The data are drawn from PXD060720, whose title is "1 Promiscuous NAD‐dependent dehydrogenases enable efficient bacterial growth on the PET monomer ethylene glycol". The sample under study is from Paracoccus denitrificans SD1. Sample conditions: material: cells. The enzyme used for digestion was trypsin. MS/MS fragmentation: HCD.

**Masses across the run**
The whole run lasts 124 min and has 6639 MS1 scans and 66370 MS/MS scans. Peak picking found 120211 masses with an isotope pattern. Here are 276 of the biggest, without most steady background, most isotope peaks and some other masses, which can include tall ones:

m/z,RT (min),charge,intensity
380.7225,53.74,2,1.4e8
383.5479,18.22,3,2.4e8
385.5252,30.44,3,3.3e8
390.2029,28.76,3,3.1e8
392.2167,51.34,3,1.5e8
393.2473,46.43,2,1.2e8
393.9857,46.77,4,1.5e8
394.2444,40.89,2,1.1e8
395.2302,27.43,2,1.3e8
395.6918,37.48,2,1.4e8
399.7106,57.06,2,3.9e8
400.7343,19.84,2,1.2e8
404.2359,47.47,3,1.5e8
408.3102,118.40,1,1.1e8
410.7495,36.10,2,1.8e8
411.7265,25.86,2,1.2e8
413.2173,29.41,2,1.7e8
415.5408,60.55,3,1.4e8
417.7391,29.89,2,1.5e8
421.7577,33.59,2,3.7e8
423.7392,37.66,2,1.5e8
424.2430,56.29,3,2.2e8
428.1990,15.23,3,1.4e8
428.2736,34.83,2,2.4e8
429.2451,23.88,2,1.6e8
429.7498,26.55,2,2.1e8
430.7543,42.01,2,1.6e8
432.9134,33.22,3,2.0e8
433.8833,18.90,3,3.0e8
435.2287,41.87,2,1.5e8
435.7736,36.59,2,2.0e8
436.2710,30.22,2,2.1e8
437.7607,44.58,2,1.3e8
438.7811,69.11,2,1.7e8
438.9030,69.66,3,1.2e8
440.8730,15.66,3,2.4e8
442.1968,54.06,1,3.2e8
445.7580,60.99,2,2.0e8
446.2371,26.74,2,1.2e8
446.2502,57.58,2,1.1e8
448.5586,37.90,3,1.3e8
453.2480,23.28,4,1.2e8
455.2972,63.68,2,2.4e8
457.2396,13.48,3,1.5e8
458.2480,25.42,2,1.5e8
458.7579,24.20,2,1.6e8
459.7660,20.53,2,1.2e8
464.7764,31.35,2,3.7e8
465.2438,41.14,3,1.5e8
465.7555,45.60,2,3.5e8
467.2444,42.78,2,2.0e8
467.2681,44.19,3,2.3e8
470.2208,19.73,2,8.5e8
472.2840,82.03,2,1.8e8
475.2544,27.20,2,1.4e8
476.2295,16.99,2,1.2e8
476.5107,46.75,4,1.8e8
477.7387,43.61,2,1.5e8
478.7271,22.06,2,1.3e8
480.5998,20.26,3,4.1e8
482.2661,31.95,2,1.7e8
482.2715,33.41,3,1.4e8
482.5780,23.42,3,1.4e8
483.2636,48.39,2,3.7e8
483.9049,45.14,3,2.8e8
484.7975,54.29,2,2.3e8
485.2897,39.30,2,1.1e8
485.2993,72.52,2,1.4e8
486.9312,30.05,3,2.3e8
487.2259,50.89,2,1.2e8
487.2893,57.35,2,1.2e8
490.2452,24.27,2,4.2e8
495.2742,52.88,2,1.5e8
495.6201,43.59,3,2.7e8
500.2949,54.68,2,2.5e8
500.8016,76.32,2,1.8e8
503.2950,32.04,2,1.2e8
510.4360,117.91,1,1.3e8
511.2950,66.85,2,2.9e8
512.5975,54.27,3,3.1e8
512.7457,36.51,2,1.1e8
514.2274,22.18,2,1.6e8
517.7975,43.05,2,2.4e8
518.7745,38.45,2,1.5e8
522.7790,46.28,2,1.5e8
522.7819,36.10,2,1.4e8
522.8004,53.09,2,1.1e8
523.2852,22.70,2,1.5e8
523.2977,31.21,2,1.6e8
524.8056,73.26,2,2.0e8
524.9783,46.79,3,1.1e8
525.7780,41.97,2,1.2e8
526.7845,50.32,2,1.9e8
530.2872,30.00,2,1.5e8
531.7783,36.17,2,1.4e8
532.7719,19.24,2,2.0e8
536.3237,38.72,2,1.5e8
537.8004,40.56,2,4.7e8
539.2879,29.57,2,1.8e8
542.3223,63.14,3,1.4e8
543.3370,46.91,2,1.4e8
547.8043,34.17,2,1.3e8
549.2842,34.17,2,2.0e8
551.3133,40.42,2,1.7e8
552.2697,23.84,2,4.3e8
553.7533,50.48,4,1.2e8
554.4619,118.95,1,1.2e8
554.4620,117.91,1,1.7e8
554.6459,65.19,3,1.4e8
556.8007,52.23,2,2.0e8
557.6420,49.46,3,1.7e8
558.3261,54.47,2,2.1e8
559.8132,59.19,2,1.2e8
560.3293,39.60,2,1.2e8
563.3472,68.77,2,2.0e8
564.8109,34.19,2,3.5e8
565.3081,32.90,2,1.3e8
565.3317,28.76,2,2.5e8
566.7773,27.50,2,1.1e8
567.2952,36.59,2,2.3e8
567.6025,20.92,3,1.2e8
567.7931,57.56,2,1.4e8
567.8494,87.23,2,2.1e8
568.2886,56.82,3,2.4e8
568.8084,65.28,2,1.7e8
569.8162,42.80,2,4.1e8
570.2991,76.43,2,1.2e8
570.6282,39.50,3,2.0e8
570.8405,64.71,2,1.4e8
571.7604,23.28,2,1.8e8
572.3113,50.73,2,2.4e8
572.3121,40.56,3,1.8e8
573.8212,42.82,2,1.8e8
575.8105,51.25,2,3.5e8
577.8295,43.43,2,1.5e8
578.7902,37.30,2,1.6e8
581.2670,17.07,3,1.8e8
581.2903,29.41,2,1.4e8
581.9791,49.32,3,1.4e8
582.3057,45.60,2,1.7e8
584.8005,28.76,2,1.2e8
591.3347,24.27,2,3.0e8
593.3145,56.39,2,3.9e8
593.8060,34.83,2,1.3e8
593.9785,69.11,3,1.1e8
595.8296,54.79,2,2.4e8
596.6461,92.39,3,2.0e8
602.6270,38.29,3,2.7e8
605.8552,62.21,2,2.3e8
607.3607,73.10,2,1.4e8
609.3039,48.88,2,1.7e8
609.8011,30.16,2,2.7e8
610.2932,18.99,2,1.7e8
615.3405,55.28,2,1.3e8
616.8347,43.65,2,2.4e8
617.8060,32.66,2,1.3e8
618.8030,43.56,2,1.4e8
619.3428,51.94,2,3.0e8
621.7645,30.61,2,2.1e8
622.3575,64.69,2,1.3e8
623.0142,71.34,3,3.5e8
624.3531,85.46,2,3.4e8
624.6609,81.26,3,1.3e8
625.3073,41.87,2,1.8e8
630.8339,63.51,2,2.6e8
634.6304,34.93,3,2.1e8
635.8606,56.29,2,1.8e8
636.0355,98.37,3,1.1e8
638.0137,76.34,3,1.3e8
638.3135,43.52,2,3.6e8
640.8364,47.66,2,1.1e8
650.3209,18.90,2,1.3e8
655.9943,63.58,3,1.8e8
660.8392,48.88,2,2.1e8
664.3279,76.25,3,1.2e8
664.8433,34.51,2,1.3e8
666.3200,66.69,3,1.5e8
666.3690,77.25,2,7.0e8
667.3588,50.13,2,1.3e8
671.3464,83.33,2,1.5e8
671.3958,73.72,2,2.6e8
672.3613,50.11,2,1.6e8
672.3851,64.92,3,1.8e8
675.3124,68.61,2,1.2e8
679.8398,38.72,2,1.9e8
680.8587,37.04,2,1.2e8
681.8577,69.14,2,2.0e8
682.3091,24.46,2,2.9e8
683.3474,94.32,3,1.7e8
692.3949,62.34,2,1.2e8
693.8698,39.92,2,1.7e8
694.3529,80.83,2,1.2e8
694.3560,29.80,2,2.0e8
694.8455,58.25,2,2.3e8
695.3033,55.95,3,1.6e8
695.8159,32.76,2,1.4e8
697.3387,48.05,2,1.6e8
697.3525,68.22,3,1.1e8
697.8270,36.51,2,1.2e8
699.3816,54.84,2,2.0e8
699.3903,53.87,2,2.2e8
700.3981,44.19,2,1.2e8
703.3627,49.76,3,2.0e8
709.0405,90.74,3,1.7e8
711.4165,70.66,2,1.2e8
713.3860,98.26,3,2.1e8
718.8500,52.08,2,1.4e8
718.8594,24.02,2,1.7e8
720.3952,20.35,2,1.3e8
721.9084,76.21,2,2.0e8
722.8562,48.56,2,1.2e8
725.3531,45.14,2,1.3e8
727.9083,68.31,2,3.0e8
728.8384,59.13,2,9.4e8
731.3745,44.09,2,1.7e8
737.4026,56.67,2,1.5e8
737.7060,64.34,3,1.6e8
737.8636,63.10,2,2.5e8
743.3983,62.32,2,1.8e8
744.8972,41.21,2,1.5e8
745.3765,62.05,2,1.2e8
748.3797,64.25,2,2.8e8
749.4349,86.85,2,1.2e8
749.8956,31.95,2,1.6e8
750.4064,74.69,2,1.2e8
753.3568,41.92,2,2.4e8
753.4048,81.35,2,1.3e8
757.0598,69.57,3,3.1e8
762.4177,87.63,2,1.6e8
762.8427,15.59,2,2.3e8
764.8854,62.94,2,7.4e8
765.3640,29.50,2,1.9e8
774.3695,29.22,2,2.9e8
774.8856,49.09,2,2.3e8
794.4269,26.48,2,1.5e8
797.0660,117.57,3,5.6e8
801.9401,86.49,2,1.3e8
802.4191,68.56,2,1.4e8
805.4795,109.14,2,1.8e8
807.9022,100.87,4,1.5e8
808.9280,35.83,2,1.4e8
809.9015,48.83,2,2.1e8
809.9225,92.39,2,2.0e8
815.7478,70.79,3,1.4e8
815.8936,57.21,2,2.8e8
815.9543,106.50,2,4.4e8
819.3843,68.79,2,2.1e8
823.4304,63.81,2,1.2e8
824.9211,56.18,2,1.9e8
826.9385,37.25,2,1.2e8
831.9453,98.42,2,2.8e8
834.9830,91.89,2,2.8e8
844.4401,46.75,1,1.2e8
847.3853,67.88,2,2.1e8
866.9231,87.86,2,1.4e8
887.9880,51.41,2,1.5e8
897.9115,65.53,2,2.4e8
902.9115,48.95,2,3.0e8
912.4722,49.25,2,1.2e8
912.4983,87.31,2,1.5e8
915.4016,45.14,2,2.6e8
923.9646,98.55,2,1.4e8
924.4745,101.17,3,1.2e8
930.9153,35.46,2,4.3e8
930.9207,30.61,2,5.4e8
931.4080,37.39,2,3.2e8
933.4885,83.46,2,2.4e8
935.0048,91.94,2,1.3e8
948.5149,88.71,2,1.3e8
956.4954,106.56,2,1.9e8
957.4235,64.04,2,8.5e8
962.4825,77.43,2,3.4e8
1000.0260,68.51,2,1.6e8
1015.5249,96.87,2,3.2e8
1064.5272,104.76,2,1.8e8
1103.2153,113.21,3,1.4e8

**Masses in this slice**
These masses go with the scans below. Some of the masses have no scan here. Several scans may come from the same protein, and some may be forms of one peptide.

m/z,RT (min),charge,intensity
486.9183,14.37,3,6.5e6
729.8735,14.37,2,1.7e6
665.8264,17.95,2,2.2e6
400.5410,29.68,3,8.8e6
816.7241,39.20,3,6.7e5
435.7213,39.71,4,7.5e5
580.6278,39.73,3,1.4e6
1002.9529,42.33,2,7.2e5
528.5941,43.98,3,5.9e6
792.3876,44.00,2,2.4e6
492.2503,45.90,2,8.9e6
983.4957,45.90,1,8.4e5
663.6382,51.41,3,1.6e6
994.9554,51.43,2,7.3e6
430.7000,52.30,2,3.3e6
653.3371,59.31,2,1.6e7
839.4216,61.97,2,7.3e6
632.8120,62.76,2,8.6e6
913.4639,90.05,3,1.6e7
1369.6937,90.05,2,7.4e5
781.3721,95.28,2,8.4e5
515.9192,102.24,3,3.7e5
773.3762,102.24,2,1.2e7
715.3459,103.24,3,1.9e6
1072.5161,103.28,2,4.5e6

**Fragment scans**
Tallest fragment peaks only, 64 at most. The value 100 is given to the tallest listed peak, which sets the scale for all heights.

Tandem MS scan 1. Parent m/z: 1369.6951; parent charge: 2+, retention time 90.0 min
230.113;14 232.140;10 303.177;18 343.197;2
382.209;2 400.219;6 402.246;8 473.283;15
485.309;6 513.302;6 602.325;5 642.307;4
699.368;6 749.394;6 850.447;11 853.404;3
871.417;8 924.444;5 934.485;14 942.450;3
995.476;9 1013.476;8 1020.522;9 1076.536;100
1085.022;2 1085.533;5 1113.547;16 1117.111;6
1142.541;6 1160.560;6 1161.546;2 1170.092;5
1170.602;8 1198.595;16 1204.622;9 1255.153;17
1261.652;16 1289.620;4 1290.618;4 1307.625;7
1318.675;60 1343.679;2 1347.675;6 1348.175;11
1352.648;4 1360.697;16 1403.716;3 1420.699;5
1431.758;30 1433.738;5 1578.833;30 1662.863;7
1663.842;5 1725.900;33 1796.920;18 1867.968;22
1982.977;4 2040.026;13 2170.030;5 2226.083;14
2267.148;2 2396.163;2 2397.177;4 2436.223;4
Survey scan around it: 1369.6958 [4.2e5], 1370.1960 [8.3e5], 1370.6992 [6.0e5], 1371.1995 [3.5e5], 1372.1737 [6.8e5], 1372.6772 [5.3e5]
Peak assignments: {"y2": 232.140, "y3": 303.177, "y4": 402.246, "y5": 473.283, "y6": 602.325, "y7": 749.394, "y8": 850.447, "y10": 1076.536, "y11": 1204.622, "y12": 1261.652, "y13": 1318.675, "y14": 1431.758, "y15": 1578.833, "y16": 1725.900, "y17": 1796.920, "y18": 1867.968, "y18²⁺": 934.485, "y19": 1982.977, "y20": 2040.026, "y20²⁺": 1020.522, "y21²⁺": 1085.022, "y22": 2226.083, "y22²⁺": 1113.547, "y23²⁺": 1170.092, "y24": 2396.163, "y24²⁺": 1198.595, "y25²⁺": 1255.153, "b2": 230.113, "b3": 343.197, "b4": 400.219, "b5": 513.302, "b7": 699.368, "b9": 871.417, "b10": 942.450, "b11": 1013.476, "b12": 1160.560, "b13": 1307.625, "b14": 1420.699, "b17": 1662.863, "b24": 2436.223, "b4-H2O": 382.209, "b9-H2O": 853.404, "b10-H2O": 924.444, "b11-H2O": 995.476, "b12-H2O": 1142.541, "b13-H2O": 1289.620, "b13-NH3": 1290.618, "a5": 485.309, "precursor-H2O²⁺": 1360.697, "y21²⁺ iso1": 1085.533, "y23²⁺ iso1": 1170.602, "y24 iso1": 2397.177}
Top candidate: TQLGLGEGDAAFFLGGKPETFEAVAGR
Conf.: secure, 99%

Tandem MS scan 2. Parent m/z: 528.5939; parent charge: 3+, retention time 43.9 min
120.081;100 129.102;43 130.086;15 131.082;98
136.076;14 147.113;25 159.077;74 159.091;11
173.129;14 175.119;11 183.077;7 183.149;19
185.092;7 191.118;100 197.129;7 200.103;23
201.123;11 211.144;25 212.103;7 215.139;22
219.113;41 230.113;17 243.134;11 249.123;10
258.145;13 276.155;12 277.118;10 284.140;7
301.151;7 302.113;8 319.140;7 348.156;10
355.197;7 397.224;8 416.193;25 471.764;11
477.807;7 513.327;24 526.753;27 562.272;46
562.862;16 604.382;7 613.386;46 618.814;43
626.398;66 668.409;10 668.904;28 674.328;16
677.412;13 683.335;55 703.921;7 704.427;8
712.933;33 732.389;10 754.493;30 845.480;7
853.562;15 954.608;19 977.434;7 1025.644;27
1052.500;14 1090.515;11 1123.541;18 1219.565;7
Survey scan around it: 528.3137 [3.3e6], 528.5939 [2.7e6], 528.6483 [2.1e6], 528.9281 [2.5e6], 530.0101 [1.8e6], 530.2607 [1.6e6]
Peak assignments: {"y1": 147.113, "y2": 276.155, "y9": 1052.500, "y9²⁺": 526.753, "y10": 1123.541, "y10²⁺": 562.272, "y11²⁺": 618.814, "y12²⁺": 683.335, "b2": 219.113, "b3": 348.156, "y1-H2O": 129.102, "y1-NH3": 130.086, "y2-H2O": 258.145, "y12-H2O²⁺": 674.328, "a2": 191.118, "imm. F": 120.081, "imm. Y": 136.076}
Top candidate: AFELAGYGRDEVEK
Conf.: probable, 90%
Looks chimeric with: SAAQTVATVKPLQIR/3 at m/z 528.31, with b2 159.077, y1 175.119, b3 230.113, y5 626.398, y6 754.493, y7 853.562, y8 954.608, y9 1025.644

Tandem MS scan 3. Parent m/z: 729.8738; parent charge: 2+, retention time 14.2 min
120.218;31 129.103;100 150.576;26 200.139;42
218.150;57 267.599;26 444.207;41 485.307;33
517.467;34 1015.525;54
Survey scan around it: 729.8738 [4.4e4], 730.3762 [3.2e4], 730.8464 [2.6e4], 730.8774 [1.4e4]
Peak assignments: {"y2": 218.150, "y5": 485.307, "b2": 200.139, "b4": 444.207, "y1-H2O": 129.103}
Top candidate: KAEDGTTEAAGPIAK
Conf.: probable, 90%

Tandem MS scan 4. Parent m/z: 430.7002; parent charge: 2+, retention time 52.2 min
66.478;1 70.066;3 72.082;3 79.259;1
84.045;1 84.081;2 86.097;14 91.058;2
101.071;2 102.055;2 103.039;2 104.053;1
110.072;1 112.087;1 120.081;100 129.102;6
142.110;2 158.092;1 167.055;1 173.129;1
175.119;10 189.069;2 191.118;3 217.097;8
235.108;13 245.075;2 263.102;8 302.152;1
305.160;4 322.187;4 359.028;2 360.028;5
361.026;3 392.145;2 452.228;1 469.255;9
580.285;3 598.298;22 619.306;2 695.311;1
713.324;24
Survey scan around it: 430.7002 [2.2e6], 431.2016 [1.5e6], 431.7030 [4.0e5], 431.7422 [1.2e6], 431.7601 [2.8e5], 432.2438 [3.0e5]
Peak assignments: no ion series assigned
Top candidate: no reliable match

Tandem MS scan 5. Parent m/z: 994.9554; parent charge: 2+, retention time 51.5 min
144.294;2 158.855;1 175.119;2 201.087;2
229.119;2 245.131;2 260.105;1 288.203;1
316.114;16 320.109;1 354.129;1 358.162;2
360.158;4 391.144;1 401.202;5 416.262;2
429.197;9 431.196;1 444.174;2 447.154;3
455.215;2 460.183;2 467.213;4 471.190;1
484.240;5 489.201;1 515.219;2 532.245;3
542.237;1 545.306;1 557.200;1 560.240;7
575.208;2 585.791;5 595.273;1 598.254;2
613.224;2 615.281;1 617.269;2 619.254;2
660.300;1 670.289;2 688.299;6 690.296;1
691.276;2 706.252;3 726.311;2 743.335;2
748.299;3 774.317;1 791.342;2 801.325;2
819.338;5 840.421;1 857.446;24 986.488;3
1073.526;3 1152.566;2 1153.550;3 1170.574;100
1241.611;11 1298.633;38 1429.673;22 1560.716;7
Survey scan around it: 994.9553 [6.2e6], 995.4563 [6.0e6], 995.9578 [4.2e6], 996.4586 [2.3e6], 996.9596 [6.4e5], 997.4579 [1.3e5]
Peak assignments: {"y1": 175.119, "y2": 288.203, "y3": 416.262, "y4": 545.306, "y7": 857.446, "y8": 986.488, "y9": 1073.526, "y10": 1170.574, "y10²⁺": 585.791, "y11": 1241.611, "y12": 1298.633, "y13": 1429.673, "y14": 1560.716, "b2": 201.087, "b3": 316.114, "b4": 429.197, "b5": 560.240, "b6": 691.276, "b7": 748.299, "b8": 819.338, "y7-NH3": 840.421, "y10-H2O": 1152.566, "y10-NH3": 1153.550, "b8-H2O": 801.325, "a4": 401.202, "a5": 532.245, "a8": 791.342, "int DL": 229.119, "int LM": 245.131, "int MGA": 260.105, "int MMG": 320.109, "int EDL": 358.162, "int DLM": 360.158, "int MMGA": 391.144, "int EDLM": 489.201}
Top candidate: AEDLMMGAPSEPTNEQLR
Conf.: secure, 99%

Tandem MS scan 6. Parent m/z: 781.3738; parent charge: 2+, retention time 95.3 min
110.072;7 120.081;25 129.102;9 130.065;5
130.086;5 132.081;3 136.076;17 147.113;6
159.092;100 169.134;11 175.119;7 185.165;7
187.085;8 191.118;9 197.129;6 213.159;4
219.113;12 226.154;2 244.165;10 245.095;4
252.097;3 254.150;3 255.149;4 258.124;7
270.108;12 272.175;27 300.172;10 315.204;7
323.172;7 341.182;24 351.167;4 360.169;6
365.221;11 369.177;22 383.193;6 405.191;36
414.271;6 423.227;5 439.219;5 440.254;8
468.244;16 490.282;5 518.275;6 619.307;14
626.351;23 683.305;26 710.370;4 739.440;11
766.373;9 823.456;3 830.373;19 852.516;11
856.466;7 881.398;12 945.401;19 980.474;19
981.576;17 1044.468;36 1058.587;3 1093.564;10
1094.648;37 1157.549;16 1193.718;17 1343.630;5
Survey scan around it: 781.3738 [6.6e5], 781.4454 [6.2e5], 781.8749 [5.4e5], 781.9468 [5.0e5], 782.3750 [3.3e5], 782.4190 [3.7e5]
Peak assignments: {"y1": 147.113, "y3": 439.219, "y5": 683.305, "y6": 830.373, "y7": 945.401, "y8": 1044.468, "y9": 1157.549, "y10": 1343.630, "b2": 219.113, "b3": 405.191, "b4": 518.275, "y1-H2O": 129.102, "y1-NH3": 130.086, "y5-CH4SO": 619.307, "y6-CH4SO": 766.373, "y7-CH4SO": 881.398, "y8-CH4SO": 980.474, "a2": 191.118, "a4": 490.282, "int IV-CO": 185.165, "int IV": 213.159, "int PM[+15.9949]": 245.095, "int AW": 258.124, "int WI-CO": 272.175, "int WI": 300.172, "imm. F": 120.081, "imm. Y": 136.076, "imm. W": 159.092}
Top candidate: FAWIVDFPM[+15.9949]YEK
Conf.: secure, 99%

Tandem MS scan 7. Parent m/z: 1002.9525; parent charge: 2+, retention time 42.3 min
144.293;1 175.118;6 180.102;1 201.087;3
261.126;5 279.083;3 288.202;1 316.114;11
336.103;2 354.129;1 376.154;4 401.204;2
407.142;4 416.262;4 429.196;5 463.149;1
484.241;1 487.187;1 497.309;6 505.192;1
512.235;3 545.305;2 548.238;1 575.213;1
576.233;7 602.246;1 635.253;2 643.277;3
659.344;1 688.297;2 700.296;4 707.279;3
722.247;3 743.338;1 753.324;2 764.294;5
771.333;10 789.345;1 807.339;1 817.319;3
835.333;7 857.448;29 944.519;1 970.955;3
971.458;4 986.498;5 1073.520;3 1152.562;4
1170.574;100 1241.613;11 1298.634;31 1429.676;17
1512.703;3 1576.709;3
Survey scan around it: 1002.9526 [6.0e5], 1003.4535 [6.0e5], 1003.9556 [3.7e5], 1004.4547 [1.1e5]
Against scan 5, this peptide measures about 15.99 Da heavier. Recurring here: scan 5's y4, y7, y8, y9, y10, y11, y12 and y13. Shifted by that mass: scan 5's b5 to 576.233, b6 to 707.279, b7 to 764.294, b8 to 835.333, y14 to 1576.709.
Peak assignments: {"y1": 175.118, "y2": 288.202, "y3": 416.262, "y4": 545.305, "y5": 659.344, "y7": 857.448, "y8": 986.498, "y9": 1073.520, "y10": 1170.574, "y11": 1241.613, "y12": 1298.634, "y13": 1429.676, "y14": 1576.709, "b2": 201.087, "b3": 316.114, "b4": 429.196, "b5": 576.233, "b6": 707.279, "b7": 764.294, "b8": 835.333, "y10-H2O": 1152.562, "y14-CH4SO": 1512.703, "b5-CH4SO": 512.235, "b6-CH4SO": 643.277, "b7-CH4SO": 700.296, "b8-CH4SO": 771.333, "b8-H2O": 817.319, "a4": 401.204, "a5": 548.238, "a8": 807.339, "precursor-CH4SO²⁺": 970.955, "int LM[+15.9949]": 261.126, "int M[+15.9949]M": 279.083, "int M[+15.9949]MG": 336.103, "int DLM[+15.9949]": 376.154, "int M[+15.9949]MGA": 407.142, "precursor-CH4SO²⁺ iso1": 971.458}
Top candidate: AEDLM[+15.9949]MGAPSEPTNEQLR
Conf.: secure, 99%

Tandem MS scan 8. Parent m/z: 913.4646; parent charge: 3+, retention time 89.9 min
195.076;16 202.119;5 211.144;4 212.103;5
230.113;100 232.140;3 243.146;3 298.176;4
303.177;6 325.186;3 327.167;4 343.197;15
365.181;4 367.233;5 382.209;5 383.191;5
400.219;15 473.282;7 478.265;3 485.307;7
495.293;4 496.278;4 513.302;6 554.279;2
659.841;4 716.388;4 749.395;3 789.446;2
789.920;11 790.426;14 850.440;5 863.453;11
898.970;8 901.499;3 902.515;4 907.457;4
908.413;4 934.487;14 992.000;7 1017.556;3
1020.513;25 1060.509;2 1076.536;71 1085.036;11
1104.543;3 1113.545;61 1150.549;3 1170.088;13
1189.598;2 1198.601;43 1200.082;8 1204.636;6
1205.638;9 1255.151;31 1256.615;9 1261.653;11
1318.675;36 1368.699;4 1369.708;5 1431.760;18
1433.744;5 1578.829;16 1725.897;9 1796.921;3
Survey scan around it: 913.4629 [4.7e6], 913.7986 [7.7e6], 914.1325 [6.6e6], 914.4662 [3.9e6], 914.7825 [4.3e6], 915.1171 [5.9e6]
The same neutral mass as scan 1, in a different charge state and at about the same time. The peaks in common include scan 1's y17, y18²⁺, y20²⁺, y21²⁺, y22²⁺, y23²⁺, y24²⁺ and y25²⁺.
Peak assignments: {"y2": 232.140, "y3": 303.177, "y5": 473.282, "y7": 749.395, "y8": 850.440, "y10": 1076.536, "y11": 1204.636, "y12": 1261.653, "y13": 1318.675, "y13²⁺": 659.841, "y14": 1431.760, "y14²⁺": 716.388, "y15": 1578.829, "y15²⁺": 789.920, "y16": 1725.897, "y16²⁺": 863.453, "y17": 1796.921, "y17²⁺": 898.970, "y18²⁺": 934.487, "y19²⁺": 992.000, "y20²⁺": 1020.513, "y21²⁺": 1085.036, "y22²⁺": 1113.545, "y23²⁺": 1170.088, "y24²⁺": 1198.601, "y25²⁺": 1255.151, "b2": 230.113, "b3": 343.197, "b4": 400.219, "b5": 513.302, "y22-H2O²⁺": 1104.543, "y24-H2O²⁺": 1189.598, "b2-H2O": 212.103, "b3-H2O": 325.186, "b4-H2O": 382.209, "b4-NH3": 383.191, "b5-H2O": 495.293, "b5-NH3": 496.278, "a2": 202.119, "a5": 485.307, "precursor-H2O³⁺": 907.457, "int GGK": 243.146, "y15²⁺ iso1": 790.426}
Top candidate: TQLGLGEGDAAFFLGGKPETFEAVAGR
Conf.: secure, 99%

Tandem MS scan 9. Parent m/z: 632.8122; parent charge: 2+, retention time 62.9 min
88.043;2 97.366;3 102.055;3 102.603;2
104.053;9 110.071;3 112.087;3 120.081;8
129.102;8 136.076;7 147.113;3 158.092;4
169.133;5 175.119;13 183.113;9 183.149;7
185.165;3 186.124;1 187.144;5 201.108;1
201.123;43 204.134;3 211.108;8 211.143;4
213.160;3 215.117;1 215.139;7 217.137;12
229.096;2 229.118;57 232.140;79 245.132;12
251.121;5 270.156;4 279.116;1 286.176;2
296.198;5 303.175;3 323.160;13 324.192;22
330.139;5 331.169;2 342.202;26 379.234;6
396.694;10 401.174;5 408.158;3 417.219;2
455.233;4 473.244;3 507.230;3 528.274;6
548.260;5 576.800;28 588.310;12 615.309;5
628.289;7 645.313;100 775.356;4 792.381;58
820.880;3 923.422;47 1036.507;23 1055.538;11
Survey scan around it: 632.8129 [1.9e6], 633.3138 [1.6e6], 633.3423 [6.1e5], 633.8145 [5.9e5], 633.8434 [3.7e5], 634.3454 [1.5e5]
Peak assignments: {"y1": 175.119, "y2": 303.175, "y3": 417.219, "y4": 548.260, "y5": 645.313, "y5²⁺": 323.160, "y6": 792.381, "y6²⁺": 396.694, "y7": 923.422, "y8": 1036.507, "b2": 229.118, "b3": 342.202, "b4": 473.244, "y1-NH3": 158.092, "y5-NH3": 628.289, "y6-NH3": 775.356, "b2-H2O": 211.108, "b3-H2O": 324.192, "b4-H2O": 455.233, "a1": 102.055, "a2": 201.123, "int VI-CO": 185.165, "int VI": 213.160, "int IM-CO": 217.137, "int IM": 245.132, "int MF-CO": 251.121, "int MF": 279.116, "imm. M": 104.053, "imm. R-NH3": 112.087, "imm. F": 120.081}
Top candidate: EVIMFPMNQR
Conf.: secure, 99%

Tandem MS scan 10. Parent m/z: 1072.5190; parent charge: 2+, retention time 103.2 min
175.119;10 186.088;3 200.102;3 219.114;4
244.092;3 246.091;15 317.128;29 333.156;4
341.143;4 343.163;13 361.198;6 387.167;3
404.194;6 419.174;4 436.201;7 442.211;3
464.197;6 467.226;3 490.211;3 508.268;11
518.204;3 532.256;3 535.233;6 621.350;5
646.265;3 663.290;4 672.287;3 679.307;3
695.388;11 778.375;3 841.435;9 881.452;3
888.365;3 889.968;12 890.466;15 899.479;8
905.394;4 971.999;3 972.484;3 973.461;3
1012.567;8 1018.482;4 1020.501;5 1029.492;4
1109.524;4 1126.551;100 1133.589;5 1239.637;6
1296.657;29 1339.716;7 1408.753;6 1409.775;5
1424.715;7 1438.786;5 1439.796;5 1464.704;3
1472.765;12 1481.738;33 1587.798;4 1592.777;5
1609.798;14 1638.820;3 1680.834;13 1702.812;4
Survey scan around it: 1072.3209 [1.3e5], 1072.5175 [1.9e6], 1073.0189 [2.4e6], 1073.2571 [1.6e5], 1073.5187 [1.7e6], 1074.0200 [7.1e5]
Peak assignments: {"y1": 175.119, "y2": 361.198, "y3": 508.268, "y4": 621.350, "y6": 841.435, "y7": 972.484, "y8": 1029.492, "y9": 1126.551, "y10": 1239.637, "y11": 1296.657, "y12": 1424.715, "y13": 1481.738, "y14": 1609.798, "y15": 1680.834, "b2": 246.091, "b3": 317.128, "b4": 464.197, "b5": 535.233, "b6": 663.290, "b9": 905.394, "b10": 1018.482, "y9-NH3": 1109.524, "y13-NH3": 1464.704, "y14-NH3": 1592.777, "b5-NH3": 518.204, "b6-NH3": 646.265, "b9-NH3": 888.365, "a4": 436.201, "int NA": 186.088, "int AQ": 200.102, "int AF": 219.114, "int NAF": 333.156, "int NAFA": 404.194}
Top candidate: MNAFAQGQGLPGMGYIFWR
Conf.: probable, 90%
Looks chimeric with: VDQVDDPELLELVEM[+15.9949]EVR/2 at m/z 1072.53, with b3 343.163, b6 672.287, y5 679.307, y6 778.375, y8 1020.501, y9 1133.589, y12 1472.765, y13 1587.798, y14 1702.812

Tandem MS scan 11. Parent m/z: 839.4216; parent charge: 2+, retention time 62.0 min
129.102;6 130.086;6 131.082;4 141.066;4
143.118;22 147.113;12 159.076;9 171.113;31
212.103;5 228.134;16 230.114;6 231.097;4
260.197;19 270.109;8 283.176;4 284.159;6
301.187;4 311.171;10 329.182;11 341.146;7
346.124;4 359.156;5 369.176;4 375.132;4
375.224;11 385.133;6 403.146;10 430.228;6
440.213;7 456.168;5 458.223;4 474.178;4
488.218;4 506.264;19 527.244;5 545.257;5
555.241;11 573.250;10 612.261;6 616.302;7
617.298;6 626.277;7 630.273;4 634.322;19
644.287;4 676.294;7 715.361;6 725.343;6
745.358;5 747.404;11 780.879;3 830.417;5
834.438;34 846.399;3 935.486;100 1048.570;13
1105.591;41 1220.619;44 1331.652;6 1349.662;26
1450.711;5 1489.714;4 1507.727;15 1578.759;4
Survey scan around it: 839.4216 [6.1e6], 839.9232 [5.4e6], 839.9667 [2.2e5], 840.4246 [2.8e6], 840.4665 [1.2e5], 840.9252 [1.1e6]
Peak assignments: no ion series assigned
Top candidate: no confident match

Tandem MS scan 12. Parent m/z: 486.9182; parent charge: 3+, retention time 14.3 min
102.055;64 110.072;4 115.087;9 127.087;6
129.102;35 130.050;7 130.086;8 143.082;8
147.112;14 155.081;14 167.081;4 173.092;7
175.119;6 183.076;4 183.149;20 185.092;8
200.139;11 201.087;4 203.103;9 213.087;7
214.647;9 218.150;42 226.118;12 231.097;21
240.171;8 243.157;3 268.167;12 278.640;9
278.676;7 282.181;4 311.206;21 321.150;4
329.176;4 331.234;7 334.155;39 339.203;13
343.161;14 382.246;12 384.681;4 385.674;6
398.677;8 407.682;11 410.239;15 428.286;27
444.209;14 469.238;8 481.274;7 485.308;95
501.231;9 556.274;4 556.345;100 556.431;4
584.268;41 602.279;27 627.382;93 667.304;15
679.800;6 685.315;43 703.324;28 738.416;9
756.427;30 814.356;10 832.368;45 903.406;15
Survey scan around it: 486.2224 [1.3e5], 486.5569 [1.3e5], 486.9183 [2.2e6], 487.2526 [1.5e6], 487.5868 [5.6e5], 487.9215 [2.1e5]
Same neutral mass as scan 3, in a different charge state and at about the same time. Recurring here: scan 3's b2, b4, y2 and y5.
Peak assignments: {"y1": 147.112, "y2": 218.150, "y3": 331.234, "y4": 428.286, "y4²⁺": 214.647, "y5": 485.308, "y5²⁺": 243.157, "y6": 556.345, "y6²⁺": 278.676, "y7": 627.382, "y8": 756.427, "b2": 200.139, "b4": 444.209, "b5": 501.231, "b6": 602.279, "b7": 703.324, "b8": 832.368, "b9": 903.406, "y1-H2O": 129.102, "y1-NH3": 130.086, "y8-H2O": 738.416, "b6-H2O": 584.268, "b7-H2O": 685.315, "b7-H2O²⁺": 343.161, "b8-H2O": 814.356, "b8-H2O²⁺": 407.682, "int AA-CO": 115.087, "int GP-CO": 127.087, "int AA": 143.082, "int GP": 155.081, "int AE-CO": 173.092, "int AE-H2O": 183.076, "int TT-H2O": 185.092, "int AE": 201.087, "int TT": 203.103, "int TE-H2O": 213.087, "int AGP": 226.118, "int TE": 231.097, "int GPI": 268.167, "int PIA": 282.181, "int AGPI": 339.203, "imm. E": 102.055}
Top candidate: KAEDGTTEAAGPIAK
Conf.: secure, 99%

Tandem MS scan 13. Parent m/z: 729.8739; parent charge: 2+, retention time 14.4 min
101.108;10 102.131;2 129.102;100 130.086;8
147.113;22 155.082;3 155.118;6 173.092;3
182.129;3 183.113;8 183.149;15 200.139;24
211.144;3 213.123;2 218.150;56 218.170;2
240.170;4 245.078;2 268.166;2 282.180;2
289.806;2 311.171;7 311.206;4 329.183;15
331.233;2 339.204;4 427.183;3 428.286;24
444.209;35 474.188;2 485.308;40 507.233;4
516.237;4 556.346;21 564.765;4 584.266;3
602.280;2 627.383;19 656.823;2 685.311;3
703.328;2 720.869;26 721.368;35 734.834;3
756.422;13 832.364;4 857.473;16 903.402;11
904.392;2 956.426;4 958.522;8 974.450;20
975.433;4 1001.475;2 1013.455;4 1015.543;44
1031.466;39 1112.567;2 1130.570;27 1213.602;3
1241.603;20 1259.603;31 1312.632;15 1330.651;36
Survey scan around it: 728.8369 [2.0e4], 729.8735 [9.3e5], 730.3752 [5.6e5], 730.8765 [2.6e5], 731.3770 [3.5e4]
The same precursor as scan 3 and at about the same time. Recurring here: that scan's b2, b4, y2 and y5.
Peak assignments: {"y1": 147.113, "y2": 218.150, "y3": 331.233, "y4": 428.286, "y5": 485.308, "y6": 556.346, "y7": 627.383, "y8": 756.422, "y9": 857.473, "y10": 958.522, "y11": 1015.543, "y12": 1130.570, "y13": 1259.603, "y14": 1330.651, "b2": 200.139, "b3": 329.183, "b4": 444.209, "b6": 602.280, "b7": 703.328, "b8": 832.364, "b9": 903.402, "b10": 974.450, "b11": 1031.466, "b11²⁺": 516.237, "b12²⁺": 564.765, "b13": 1241.603, "b14": 1312.632, "b14²⁺": 656.823, "y1-H2O": 129.102, "y1-NH3": 130.086, "y12-H2O": 1112.567, "b2-H2O": 182.129, "b2-NH3": 183.113, "b3-H2O": 311.171, "b4-NH3": 427.183, "b6-H2O": 584.266, "b7-H2O": 685.311, "b10-H2O": 956.426, "b11-H2O": 1013.455, "b11-H2O²⁺": 507.233, "a1": 101.108, "a13": 1213.602, "precursor-H2O²⁺": 720.869, "precursor-NH3²⁺": 721.368, "int GP": 155.082, "int PI-CO": 183.149, "int PI": 211.144, "int ED": 245.078, "int GPI": 268.166, "int PIA": 282.180, "int AGPI": 339.204}
Top candidate: KAEDGTTEAAGPIAK
Conf.: secure, 99%

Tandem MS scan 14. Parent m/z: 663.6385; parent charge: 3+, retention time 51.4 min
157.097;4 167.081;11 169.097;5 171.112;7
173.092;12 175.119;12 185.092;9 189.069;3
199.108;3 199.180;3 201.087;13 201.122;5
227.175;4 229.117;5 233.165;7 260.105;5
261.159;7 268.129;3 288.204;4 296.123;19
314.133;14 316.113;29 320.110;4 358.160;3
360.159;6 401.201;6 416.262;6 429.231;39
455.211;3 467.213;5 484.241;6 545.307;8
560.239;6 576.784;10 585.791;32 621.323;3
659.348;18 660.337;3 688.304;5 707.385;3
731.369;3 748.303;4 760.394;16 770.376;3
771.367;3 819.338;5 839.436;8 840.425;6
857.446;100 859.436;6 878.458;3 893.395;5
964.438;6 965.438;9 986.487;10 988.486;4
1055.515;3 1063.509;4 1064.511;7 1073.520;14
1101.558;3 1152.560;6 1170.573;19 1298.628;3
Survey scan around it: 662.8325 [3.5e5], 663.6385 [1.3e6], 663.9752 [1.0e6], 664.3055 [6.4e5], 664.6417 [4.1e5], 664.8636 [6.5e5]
The same neutral mass as scan 5, in a different charge state and at about the same time. Shared peaks include scan 5's y3, y4, y7, y8, y9, y10, y10²⁺ and y12.
Peak assignments: {"y1": 175.119, "y2": 288.204, "y3": 416.262, "y4": 545.307, "y5": 659.348, "y6": 760.394, "y7": 857.446, "y7²⁺": 429.231, "y8": 986.487, "y9": 1073.520, "y10": 1170.573, "y10²⁺": 585.791, "y12": 1298.628, "b2": 201.087, "b3": 316.113, "b5": 560.239, "b7": 748.303, "b8": 819.338, "y7-H2O": 839.436, "y7-NH3": 840.425, "y9-H2O": 1055.515, "y10-H2O": 1152.560, "y10-H2O²⁺": 576.784, "a2": 173.092, "int PS-CO": 157.097, "int PS-H2O": 167.081, "int AP": 169.097, "int PT-CO": 171.112, "int PS": 185.092, "int MG": 189.069, "int PT": 199.108, "int DL-CO": 201.122, "int DL": 229.117, "int MGA": 260.105, "int PSE-H2O": 296.123, "int PSE": 314.133, "int MMG": 320.110, "int EDL": 358.160, "int DLM": 360.159}
Top candidate: AEDLMMGAPSEPTNEQLR
Conf.: secure, 99%

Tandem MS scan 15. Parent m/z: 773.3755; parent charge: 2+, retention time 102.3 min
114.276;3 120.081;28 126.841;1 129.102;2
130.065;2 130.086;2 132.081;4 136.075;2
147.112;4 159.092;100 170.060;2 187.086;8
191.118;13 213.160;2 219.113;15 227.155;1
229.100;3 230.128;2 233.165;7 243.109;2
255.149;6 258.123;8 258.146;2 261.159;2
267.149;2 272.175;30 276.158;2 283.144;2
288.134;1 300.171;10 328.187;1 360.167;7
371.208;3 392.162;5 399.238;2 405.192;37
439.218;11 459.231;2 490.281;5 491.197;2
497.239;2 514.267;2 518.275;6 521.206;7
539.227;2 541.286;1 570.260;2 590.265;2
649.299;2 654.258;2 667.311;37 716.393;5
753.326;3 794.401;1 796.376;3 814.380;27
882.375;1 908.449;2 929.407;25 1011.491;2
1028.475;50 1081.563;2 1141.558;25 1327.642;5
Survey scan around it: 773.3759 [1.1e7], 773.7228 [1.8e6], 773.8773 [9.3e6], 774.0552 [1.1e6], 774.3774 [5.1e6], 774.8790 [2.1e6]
Compared with scan 6, the neutral mass is about 16.00 Da lighter. The peaks in common include scan 6's b2, b3, b4, y1 and y3. Moved by the same mass: scan 6's y5 to 667.311, y6 to 814.380, y7 to 929.407, y8 to 1028.475, y9 to 1141.558.
Peak assignments: {"y1": 147.112, "y2": 276.158, "y3": 439.218, "y4": 570.260, "y5": 667.311, "y6": 814.380, "y7": 929.407, "y8": 1028.475, "y9": 1141.558, "y10": 1327.642, "b2": 219.113, "b3": 405.192, "b4": 518.275, "y1-H2O": 129.102, "y1-NH3": 130.086, "y2-H2O": 258.146, "y5-H2O": 649.299, "y6-H2O": 796.376, "a2": 191.118, "a4": 490.281, "int IV": 213.160, "int PM": 229.100, "int AW-CO": 230.128, "int AW": 258.123, "int WI-CO": 272.175, "int WI": 300.171, "int IVD": 328.187, "int AWI": 371.208, "int PMY": 392.162, "int WIV": 399.238, "int DFPM": 491.197, "int WIVD": 514.267, "int PMYE": 521.206, "imm. F": 120.081, "imm. Y": 136.075, "imm. W": 159.092}
Top candidate: FAWIVDFPMYEK
Conf.: secure, 99%

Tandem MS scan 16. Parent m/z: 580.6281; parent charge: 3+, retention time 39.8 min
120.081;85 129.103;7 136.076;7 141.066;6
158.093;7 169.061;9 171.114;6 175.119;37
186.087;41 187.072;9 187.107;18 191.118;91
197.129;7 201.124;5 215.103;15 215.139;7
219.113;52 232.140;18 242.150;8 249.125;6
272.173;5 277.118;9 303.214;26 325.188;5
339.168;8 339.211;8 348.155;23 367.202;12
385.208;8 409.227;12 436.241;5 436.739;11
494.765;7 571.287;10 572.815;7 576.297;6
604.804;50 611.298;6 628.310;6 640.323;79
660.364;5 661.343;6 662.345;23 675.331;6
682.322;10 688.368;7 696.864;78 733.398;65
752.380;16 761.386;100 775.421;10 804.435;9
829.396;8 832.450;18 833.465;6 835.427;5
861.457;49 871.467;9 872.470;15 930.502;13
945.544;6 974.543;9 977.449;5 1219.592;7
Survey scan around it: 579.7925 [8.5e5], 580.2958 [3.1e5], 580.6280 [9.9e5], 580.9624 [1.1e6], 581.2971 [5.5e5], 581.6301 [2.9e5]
Against scan 2, the neutral mass is about 156.10 Da heavier. The peaks in common include that scan's b2 and b3. Moved by the same mass, divided by the ion's charge: scan 2's y1 to 303.214 (y2 here), y9²⁺ to 604.804 (y10²⁺ here), y10²⁺ to 640.323 (y11²⁺ here), y11²⁺ to 696.864 (y12²⁺ here), y12²⁺ to 761.386 (y13²⁺ here).
Peak assignments: {"y1": 175.119, "y2": 303.214, "y5": 660.364, "y8²⁺": 494.765, "y9²⁺": 576.297, "y10²⁺": 604.804, "y11²⁺": 640.323, "y12²⁺": 696.864, "y13²⁺": 761.386, "b2": 219.113, "b3": 348.155, "y1-NH3": 158.093, "y13-H2O²⁺": 752.380, "b6-H2O": 571.287, "a2": 191.118, "int LAG": 242.150, "int FE-CO": 249.125, "int FE": 277.118, "imm. F": 120.081, "imm. Y": 136.076}
Top candidate: AFELAGYGRDEVEKR
Conf.: secure, 99%

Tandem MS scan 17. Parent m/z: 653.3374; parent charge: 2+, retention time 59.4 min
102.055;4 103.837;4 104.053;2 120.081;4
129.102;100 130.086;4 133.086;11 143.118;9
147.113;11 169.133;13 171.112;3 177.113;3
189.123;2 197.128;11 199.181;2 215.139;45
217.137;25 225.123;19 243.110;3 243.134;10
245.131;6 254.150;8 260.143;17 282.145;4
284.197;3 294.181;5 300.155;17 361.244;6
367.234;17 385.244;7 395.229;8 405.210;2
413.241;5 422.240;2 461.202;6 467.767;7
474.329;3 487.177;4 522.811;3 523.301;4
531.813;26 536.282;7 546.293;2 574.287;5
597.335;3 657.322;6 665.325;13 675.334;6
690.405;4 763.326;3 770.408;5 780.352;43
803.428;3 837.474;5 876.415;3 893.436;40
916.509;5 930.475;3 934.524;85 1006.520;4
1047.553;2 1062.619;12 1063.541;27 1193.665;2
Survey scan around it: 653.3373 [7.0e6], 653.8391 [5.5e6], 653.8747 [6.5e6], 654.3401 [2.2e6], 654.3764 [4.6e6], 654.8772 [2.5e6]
Peak assignments: {"y1": 147.113, "y2": 294.181, "y3": 422.240, "y4": 536.282, "y5": 665.325, "y6": 780.352, "y7": 893.436, "y8": 1006.520, "y9": 1063.541, "b2": 243.134, "b3": 300.155, "b4": 413.241, "y1-H2O": 129.102, "y1-NH3": 130.086, "y3-NH3": 405.210, "y6-NH3": 763.326, "y7-NH3": 876.415, "b2-H2O": 225.123, "b3-H2O": 282.145, "b4-H2O": 395.229, "a1": 102.055, "a2": 215.139, "a4": 385.244, "int LGL": 284.197, "int DENQ": 487.177, "imm. F": 120.081}
Top candidate: ELGLIDENQFK
Conf.: secure, 99%
Looks chimeric with: IMKPFSEITIK/2 at m/z 653.87, with b2 245.131, y3 361.244, y4 474.329, y6 690.405, y7 837.474, y8 934.524, b9 1047.553, y9 1062.619, y10 1193.665

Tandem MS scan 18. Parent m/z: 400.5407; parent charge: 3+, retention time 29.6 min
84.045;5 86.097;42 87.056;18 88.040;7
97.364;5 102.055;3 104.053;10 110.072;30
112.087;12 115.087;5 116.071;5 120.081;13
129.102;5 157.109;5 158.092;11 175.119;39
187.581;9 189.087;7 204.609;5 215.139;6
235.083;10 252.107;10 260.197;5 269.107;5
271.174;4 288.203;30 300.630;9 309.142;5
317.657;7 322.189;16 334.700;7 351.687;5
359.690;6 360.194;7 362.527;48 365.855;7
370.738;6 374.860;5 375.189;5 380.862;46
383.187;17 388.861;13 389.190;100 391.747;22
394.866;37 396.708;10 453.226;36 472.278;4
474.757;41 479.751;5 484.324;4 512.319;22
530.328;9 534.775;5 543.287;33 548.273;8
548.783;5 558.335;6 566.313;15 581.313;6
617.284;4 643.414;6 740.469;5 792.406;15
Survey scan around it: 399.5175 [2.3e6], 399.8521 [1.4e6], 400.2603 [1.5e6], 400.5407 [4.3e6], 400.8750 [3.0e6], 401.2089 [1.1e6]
Peak assignments: {"y1": 175.119, "y2": 322.189, "y3": 453.226, "y4": 566.313, "y6": 792.406, "y6²⁺": 396.708, "y7²⁺": 474.757, "y8²⁺": 543.287, "y8³⁺": 362.527, "b2": 252.107, "b3²⁺": 204.609, "b5²⁺": 317.657, "y1-H2O": 157.109, "y1-NH3": 158.092, "y8-NH3²⁺": 534.775, "b2-NH3": 235.083, "b5-NH3": 617.284, "b5-NH3²⁺": 309.142, "a1": 87.056, "precursor-NH3³⁺": 394.866, "imm. E-H2O": 84.045, "imm. L/I": 86.097, "imm. E": 102.055, "imm. M": 104.053, "imm. H": 110.072, "imm. R-NH3": 112.087, "imm. F": 120.081}
Top candidate: NHRPEIMFR
Conf.: secure, 99%

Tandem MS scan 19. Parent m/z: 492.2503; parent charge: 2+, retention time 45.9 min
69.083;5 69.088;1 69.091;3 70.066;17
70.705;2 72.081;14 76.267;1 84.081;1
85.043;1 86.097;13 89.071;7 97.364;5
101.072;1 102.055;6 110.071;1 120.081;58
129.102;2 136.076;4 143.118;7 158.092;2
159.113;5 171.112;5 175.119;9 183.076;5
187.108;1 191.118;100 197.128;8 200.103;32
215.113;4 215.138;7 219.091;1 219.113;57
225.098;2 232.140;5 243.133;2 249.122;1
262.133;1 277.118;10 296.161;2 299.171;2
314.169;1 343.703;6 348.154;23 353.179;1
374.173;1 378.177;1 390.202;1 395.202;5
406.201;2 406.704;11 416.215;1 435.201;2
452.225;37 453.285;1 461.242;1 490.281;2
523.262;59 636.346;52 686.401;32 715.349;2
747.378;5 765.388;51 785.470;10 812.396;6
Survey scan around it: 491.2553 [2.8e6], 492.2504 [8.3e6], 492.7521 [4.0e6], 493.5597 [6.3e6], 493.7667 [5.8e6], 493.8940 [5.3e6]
Relative to scan 2, the neutral mass is about 600.27 Da lighter. The peaks in common include that scan's b2 and b3. Moved by the same mass, divided by the ion's charge: scan 2's y9 to 452.225 (y4 here), y10 to 523.262 (y5 here), y10²⁺ to 262.133 (y5²⁺ here).
Peak assignments: {"y1": 175.119, "y2": 232.140, "y3": 395.202, "y4": 452.225, "y5": 523.262, "y5²⁺": 262.133, "y6": 636.346, "y7": 765.388, "b2": 219.113, "b3": 348.154, "b4": 461.242, "y1-NH3": 158.092, "y2-NH3": 215.113, "y3-NH3": 378.177, "y4-NH3": 435.201, "y7-H2O": 747.378, "a2": 191.118, "int EL-CO": 215.138, "int EL": 243.133, "int FE-CO": 249.122, "int FE": 277.118, "int ELA-H2O": 296.161, "int ELA": 314.169, "int FEL": 390.202, "imm. L/I": 86.097, "imm. E": 102.055, "imm. F": 120.081, "imm. Y": 136.076}
Top candidate: AFELAGYGR
Conf.: secure, 99%
Looks chimeric with: AQVPVLMAR/2 at m/z 492.79, with b2 200.103, b3 299.171, y4 490.281, y6 686.401, y7 785.470

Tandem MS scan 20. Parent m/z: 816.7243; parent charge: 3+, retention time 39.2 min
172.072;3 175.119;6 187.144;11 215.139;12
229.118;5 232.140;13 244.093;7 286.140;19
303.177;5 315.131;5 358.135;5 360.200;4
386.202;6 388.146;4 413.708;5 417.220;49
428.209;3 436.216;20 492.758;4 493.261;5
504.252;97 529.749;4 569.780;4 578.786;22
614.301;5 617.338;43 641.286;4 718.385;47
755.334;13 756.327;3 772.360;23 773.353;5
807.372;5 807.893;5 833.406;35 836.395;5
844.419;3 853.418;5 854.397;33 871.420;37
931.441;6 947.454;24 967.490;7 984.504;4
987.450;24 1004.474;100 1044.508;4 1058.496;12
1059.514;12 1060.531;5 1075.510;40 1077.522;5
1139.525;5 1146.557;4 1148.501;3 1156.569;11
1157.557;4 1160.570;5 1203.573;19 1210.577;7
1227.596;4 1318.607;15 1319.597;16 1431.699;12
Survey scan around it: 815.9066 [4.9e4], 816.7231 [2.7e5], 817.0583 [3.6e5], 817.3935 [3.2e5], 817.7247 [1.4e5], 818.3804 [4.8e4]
Peak assignments: no ion series assigned
Top candidate: unknown

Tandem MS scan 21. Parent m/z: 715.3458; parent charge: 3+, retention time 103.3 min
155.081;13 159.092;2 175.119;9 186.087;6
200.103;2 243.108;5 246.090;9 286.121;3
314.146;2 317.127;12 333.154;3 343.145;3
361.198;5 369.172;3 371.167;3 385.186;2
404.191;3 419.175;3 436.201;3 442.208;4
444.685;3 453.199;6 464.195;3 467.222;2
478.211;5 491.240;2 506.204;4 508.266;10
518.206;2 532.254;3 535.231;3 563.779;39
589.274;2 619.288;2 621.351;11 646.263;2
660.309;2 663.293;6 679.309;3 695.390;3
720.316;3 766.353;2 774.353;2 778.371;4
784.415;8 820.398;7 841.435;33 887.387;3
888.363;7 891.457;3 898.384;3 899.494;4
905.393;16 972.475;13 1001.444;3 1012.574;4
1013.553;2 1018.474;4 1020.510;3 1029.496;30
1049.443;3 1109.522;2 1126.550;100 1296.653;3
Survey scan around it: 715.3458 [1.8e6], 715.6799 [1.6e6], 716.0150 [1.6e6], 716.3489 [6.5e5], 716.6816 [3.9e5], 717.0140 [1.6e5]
Same neutral mass as scan 10, in a different charge state and at about the same time. Shared peaks include that scan's y2, y3, y4, y6, y7, y8, y9 and y11.
Peak assignments: {"y1": 175.119, "y2": 361.198, "y3": 508.266, "y4": 621.351, "y5": 784.415, "y6": 841.435, "y7": 972.475, "y8": 1029.496, "y9": 1126.550, "y9²⁺": 563.779, "y11": 1296.653, "b2": 246.090, "b3": 317.127, "b4": 464.195, "b5": 535.231, "b6": 663.293, "b7": 720.316, "b9": 905.393, "b10": 1018.474, "y3-NH3": 491.240, "y9-NH3": 1109.522, "b5-NH3": 518.206, "b6-NH3": 646.263, "b9-H2O": 887.387, "b9-NH3": 888.363, "b10-NH3": 1001.444, "a4": 436.201, "int PG": 155.081, "int NA": 186.087, "int AQ": 200.103, "int GQG": 243.108, "int PGM": 286.121, "int QGQ": 314.146, "int NAF": 333.154, "int PGMG": 343.145, "int QGQG": 371.167, "int AQGQ": 385.186, "int NAFA": 404.191, "int PGMGY": 506.204, "int PGMGYI": 619.288, "imm. W": 159.092}
Top candidate: MNAFAQGQGLPGMGYIFWR
Conf.: secure, 99%

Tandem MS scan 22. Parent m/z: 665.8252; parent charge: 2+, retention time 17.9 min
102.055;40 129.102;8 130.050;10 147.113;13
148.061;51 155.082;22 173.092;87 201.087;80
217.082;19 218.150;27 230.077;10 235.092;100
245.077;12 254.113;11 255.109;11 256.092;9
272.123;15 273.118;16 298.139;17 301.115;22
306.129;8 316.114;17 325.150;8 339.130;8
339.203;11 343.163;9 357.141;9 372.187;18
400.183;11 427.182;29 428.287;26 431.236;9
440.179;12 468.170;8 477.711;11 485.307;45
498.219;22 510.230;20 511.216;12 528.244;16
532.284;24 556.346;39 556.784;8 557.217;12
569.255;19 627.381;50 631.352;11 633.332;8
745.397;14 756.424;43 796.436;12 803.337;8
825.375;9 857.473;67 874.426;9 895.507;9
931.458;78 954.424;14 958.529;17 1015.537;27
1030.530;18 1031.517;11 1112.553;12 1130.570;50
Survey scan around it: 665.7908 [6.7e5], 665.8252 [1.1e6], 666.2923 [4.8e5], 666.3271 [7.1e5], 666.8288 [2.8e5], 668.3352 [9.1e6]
Against scan 12, the neutral mass is about 128.10 Da lighter. Recurring here: that scan's y1, y2, y4, y5, y6, y7 and y8. Shifted by that mass: that scan's b4 to 316.114 (b3 here).
Peak assignments: {"y1": 147.113, "y2": 218.150, "y4": 428.287, "y5": 485.307, "y6": 556.346, "y7": 627.381, "y8": 756.424, "y9": 857.473, "y10": 958.529, "y11": 1015.537, "y12": 1130.570, "b2": 201.087, "b3": 316.114, "y1-H2O": 129.102, "y12-H2O": 1112.553, "y12-H2O²⁺": 556.784, "b6-H2O": 557.217, "a2": 173.092, "int GP": 155.082, "int ED-CO": 217.082, "int ED": 245.077, "int EAA-H2O": 254.113, "int EAA": 272.123, "int AGPI": 339.203, "imm. E": 102.055}
Top candidate: AEDGTTEAAGPIAK
Conf.: secure, 99%
Looks chimeric with: GDGAVGENVTANAR/2 at m/z 665.82, with b3 230.077, b4 301.115, b5 400.183, y4 431.236, y5 532.284, y6 631.352, y7 745.397, y9 931.458, y10 1030.530

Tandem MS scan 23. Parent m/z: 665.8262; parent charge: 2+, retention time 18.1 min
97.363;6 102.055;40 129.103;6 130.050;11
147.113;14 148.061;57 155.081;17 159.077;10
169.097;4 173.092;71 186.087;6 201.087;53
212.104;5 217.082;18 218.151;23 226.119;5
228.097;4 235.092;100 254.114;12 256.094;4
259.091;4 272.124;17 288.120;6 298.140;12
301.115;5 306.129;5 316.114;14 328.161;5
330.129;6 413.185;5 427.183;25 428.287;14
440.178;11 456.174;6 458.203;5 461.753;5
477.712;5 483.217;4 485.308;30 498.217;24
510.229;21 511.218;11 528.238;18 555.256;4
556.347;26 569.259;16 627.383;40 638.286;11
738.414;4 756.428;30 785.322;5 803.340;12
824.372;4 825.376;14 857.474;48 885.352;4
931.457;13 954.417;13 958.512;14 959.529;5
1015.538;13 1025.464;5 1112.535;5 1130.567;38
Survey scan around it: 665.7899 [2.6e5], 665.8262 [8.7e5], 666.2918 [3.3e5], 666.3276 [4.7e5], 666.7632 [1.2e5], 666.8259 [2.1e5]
Same precursor as scan 22 and at about the same time. The peaks in common include that scan's y5, y6, y7, y8, y9, y10, y11 and y12.
Peak assignments: {"y1": 147.113, "y2": 218.151, "y4": 428.287, "y5": 485.308, "y6": 556.347, "y7": 627.383, "y8": 756.428, "y9": 857.474, "y10": 958.512, "y11": 1015.538, "y12": 1130.567, "b2": 201.087, "b3": 316.114, "y1-H2O": 129.103, "y8-H2O": 738.414, "b5-H2O": 456.174, "b10-H2O": 885.352, "a2": 173.092, "a3": 288.120, "int GP": 155.081, "int GT": 159.077, "int AGP": 226.119, "imm. E": 102.055}
Top candidate: AEDGTTEAAGPIAK
Conf.: secure, 99%
Looks chimeric with: EAAANAPAEEAASE/2 at m/z 665.79, with y1 148.061, y2 235.092, b3 272.124, y3 306.129, b6 528.238, y8 803.340, b9 825.376, b10 954.417

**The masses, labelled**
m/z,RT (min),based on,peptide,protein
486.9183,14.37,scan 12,KAEDGTTEAAGPIAK,aspS
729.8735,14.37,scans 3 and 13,KAEDGTTEAAGPIAK,aspS
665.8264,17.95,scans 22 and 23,AEDGTTEAAGPIAK,aspS
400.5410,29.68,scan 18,NHRPEIMFR,aspS
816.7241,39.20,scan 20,not assigned,-
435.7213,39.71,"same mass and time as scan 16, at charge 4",AFELAGYGRDEVEKR,aspS
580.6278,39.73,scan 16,AFELAGYGRDEVEKR,aspS
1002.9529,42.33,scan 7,AEDLM[+15.9949]MGAPSEPTNEQLR,aspS
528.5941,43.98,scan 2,AFELAGYGRDEVEK,aspS
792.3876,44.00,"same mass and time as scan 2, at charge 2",AFELAGYGRDEVEK,aspS
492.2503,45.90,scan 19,AFELAGYGR,aspS
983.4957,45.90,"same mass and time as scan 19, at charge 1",AFELAGYGR,aspS
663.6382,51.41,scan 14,AEDLMMGAPSEPTNEQLR,aspS
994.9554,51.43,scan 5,AEDLMMGAPSEPTNEQLR,aspS
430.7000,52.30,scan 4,not assigned,-
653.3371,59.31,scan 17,ELGLIDENQFK,aspS
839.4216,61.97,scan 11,not assigned,-
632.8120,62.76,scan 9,EVIMFPMNQR,aspS
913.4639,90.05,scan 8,TQLGLGEGDAAFFLGGKPETFEAVAGR,aspS
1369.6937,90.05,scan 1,TQLGLGEGDAAFFLGGKPETFEAVAGR,aspS
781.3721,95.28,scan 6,FAWIVDFPM[+15.9949]YEK,aspS
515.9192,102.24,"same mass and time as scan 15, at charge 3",FAWIVDFPMYEK,aspS
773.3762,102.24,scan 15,FAWIVDFPMYEK,aspS
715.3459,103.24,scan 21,MNAFAQGQGLPGMGYIFWR,aspS
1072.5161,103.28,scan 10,MNAFAQGQGLPGMGYIFWR,aspS

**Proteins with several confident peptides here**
- Scans 1, 2, 3, 5, 6, 7, 8, 9, 10, 12, 13, 14, 15, 16, 17, 18, 19, 21, 22 and 23: 12 peptides of Aspartate--tRNA(Asp/Asn) ligase (aspS, A1B431). These scans cover residues 342-375, 387-413, 421-443, 494-517 and 554-581 of its 591 residues.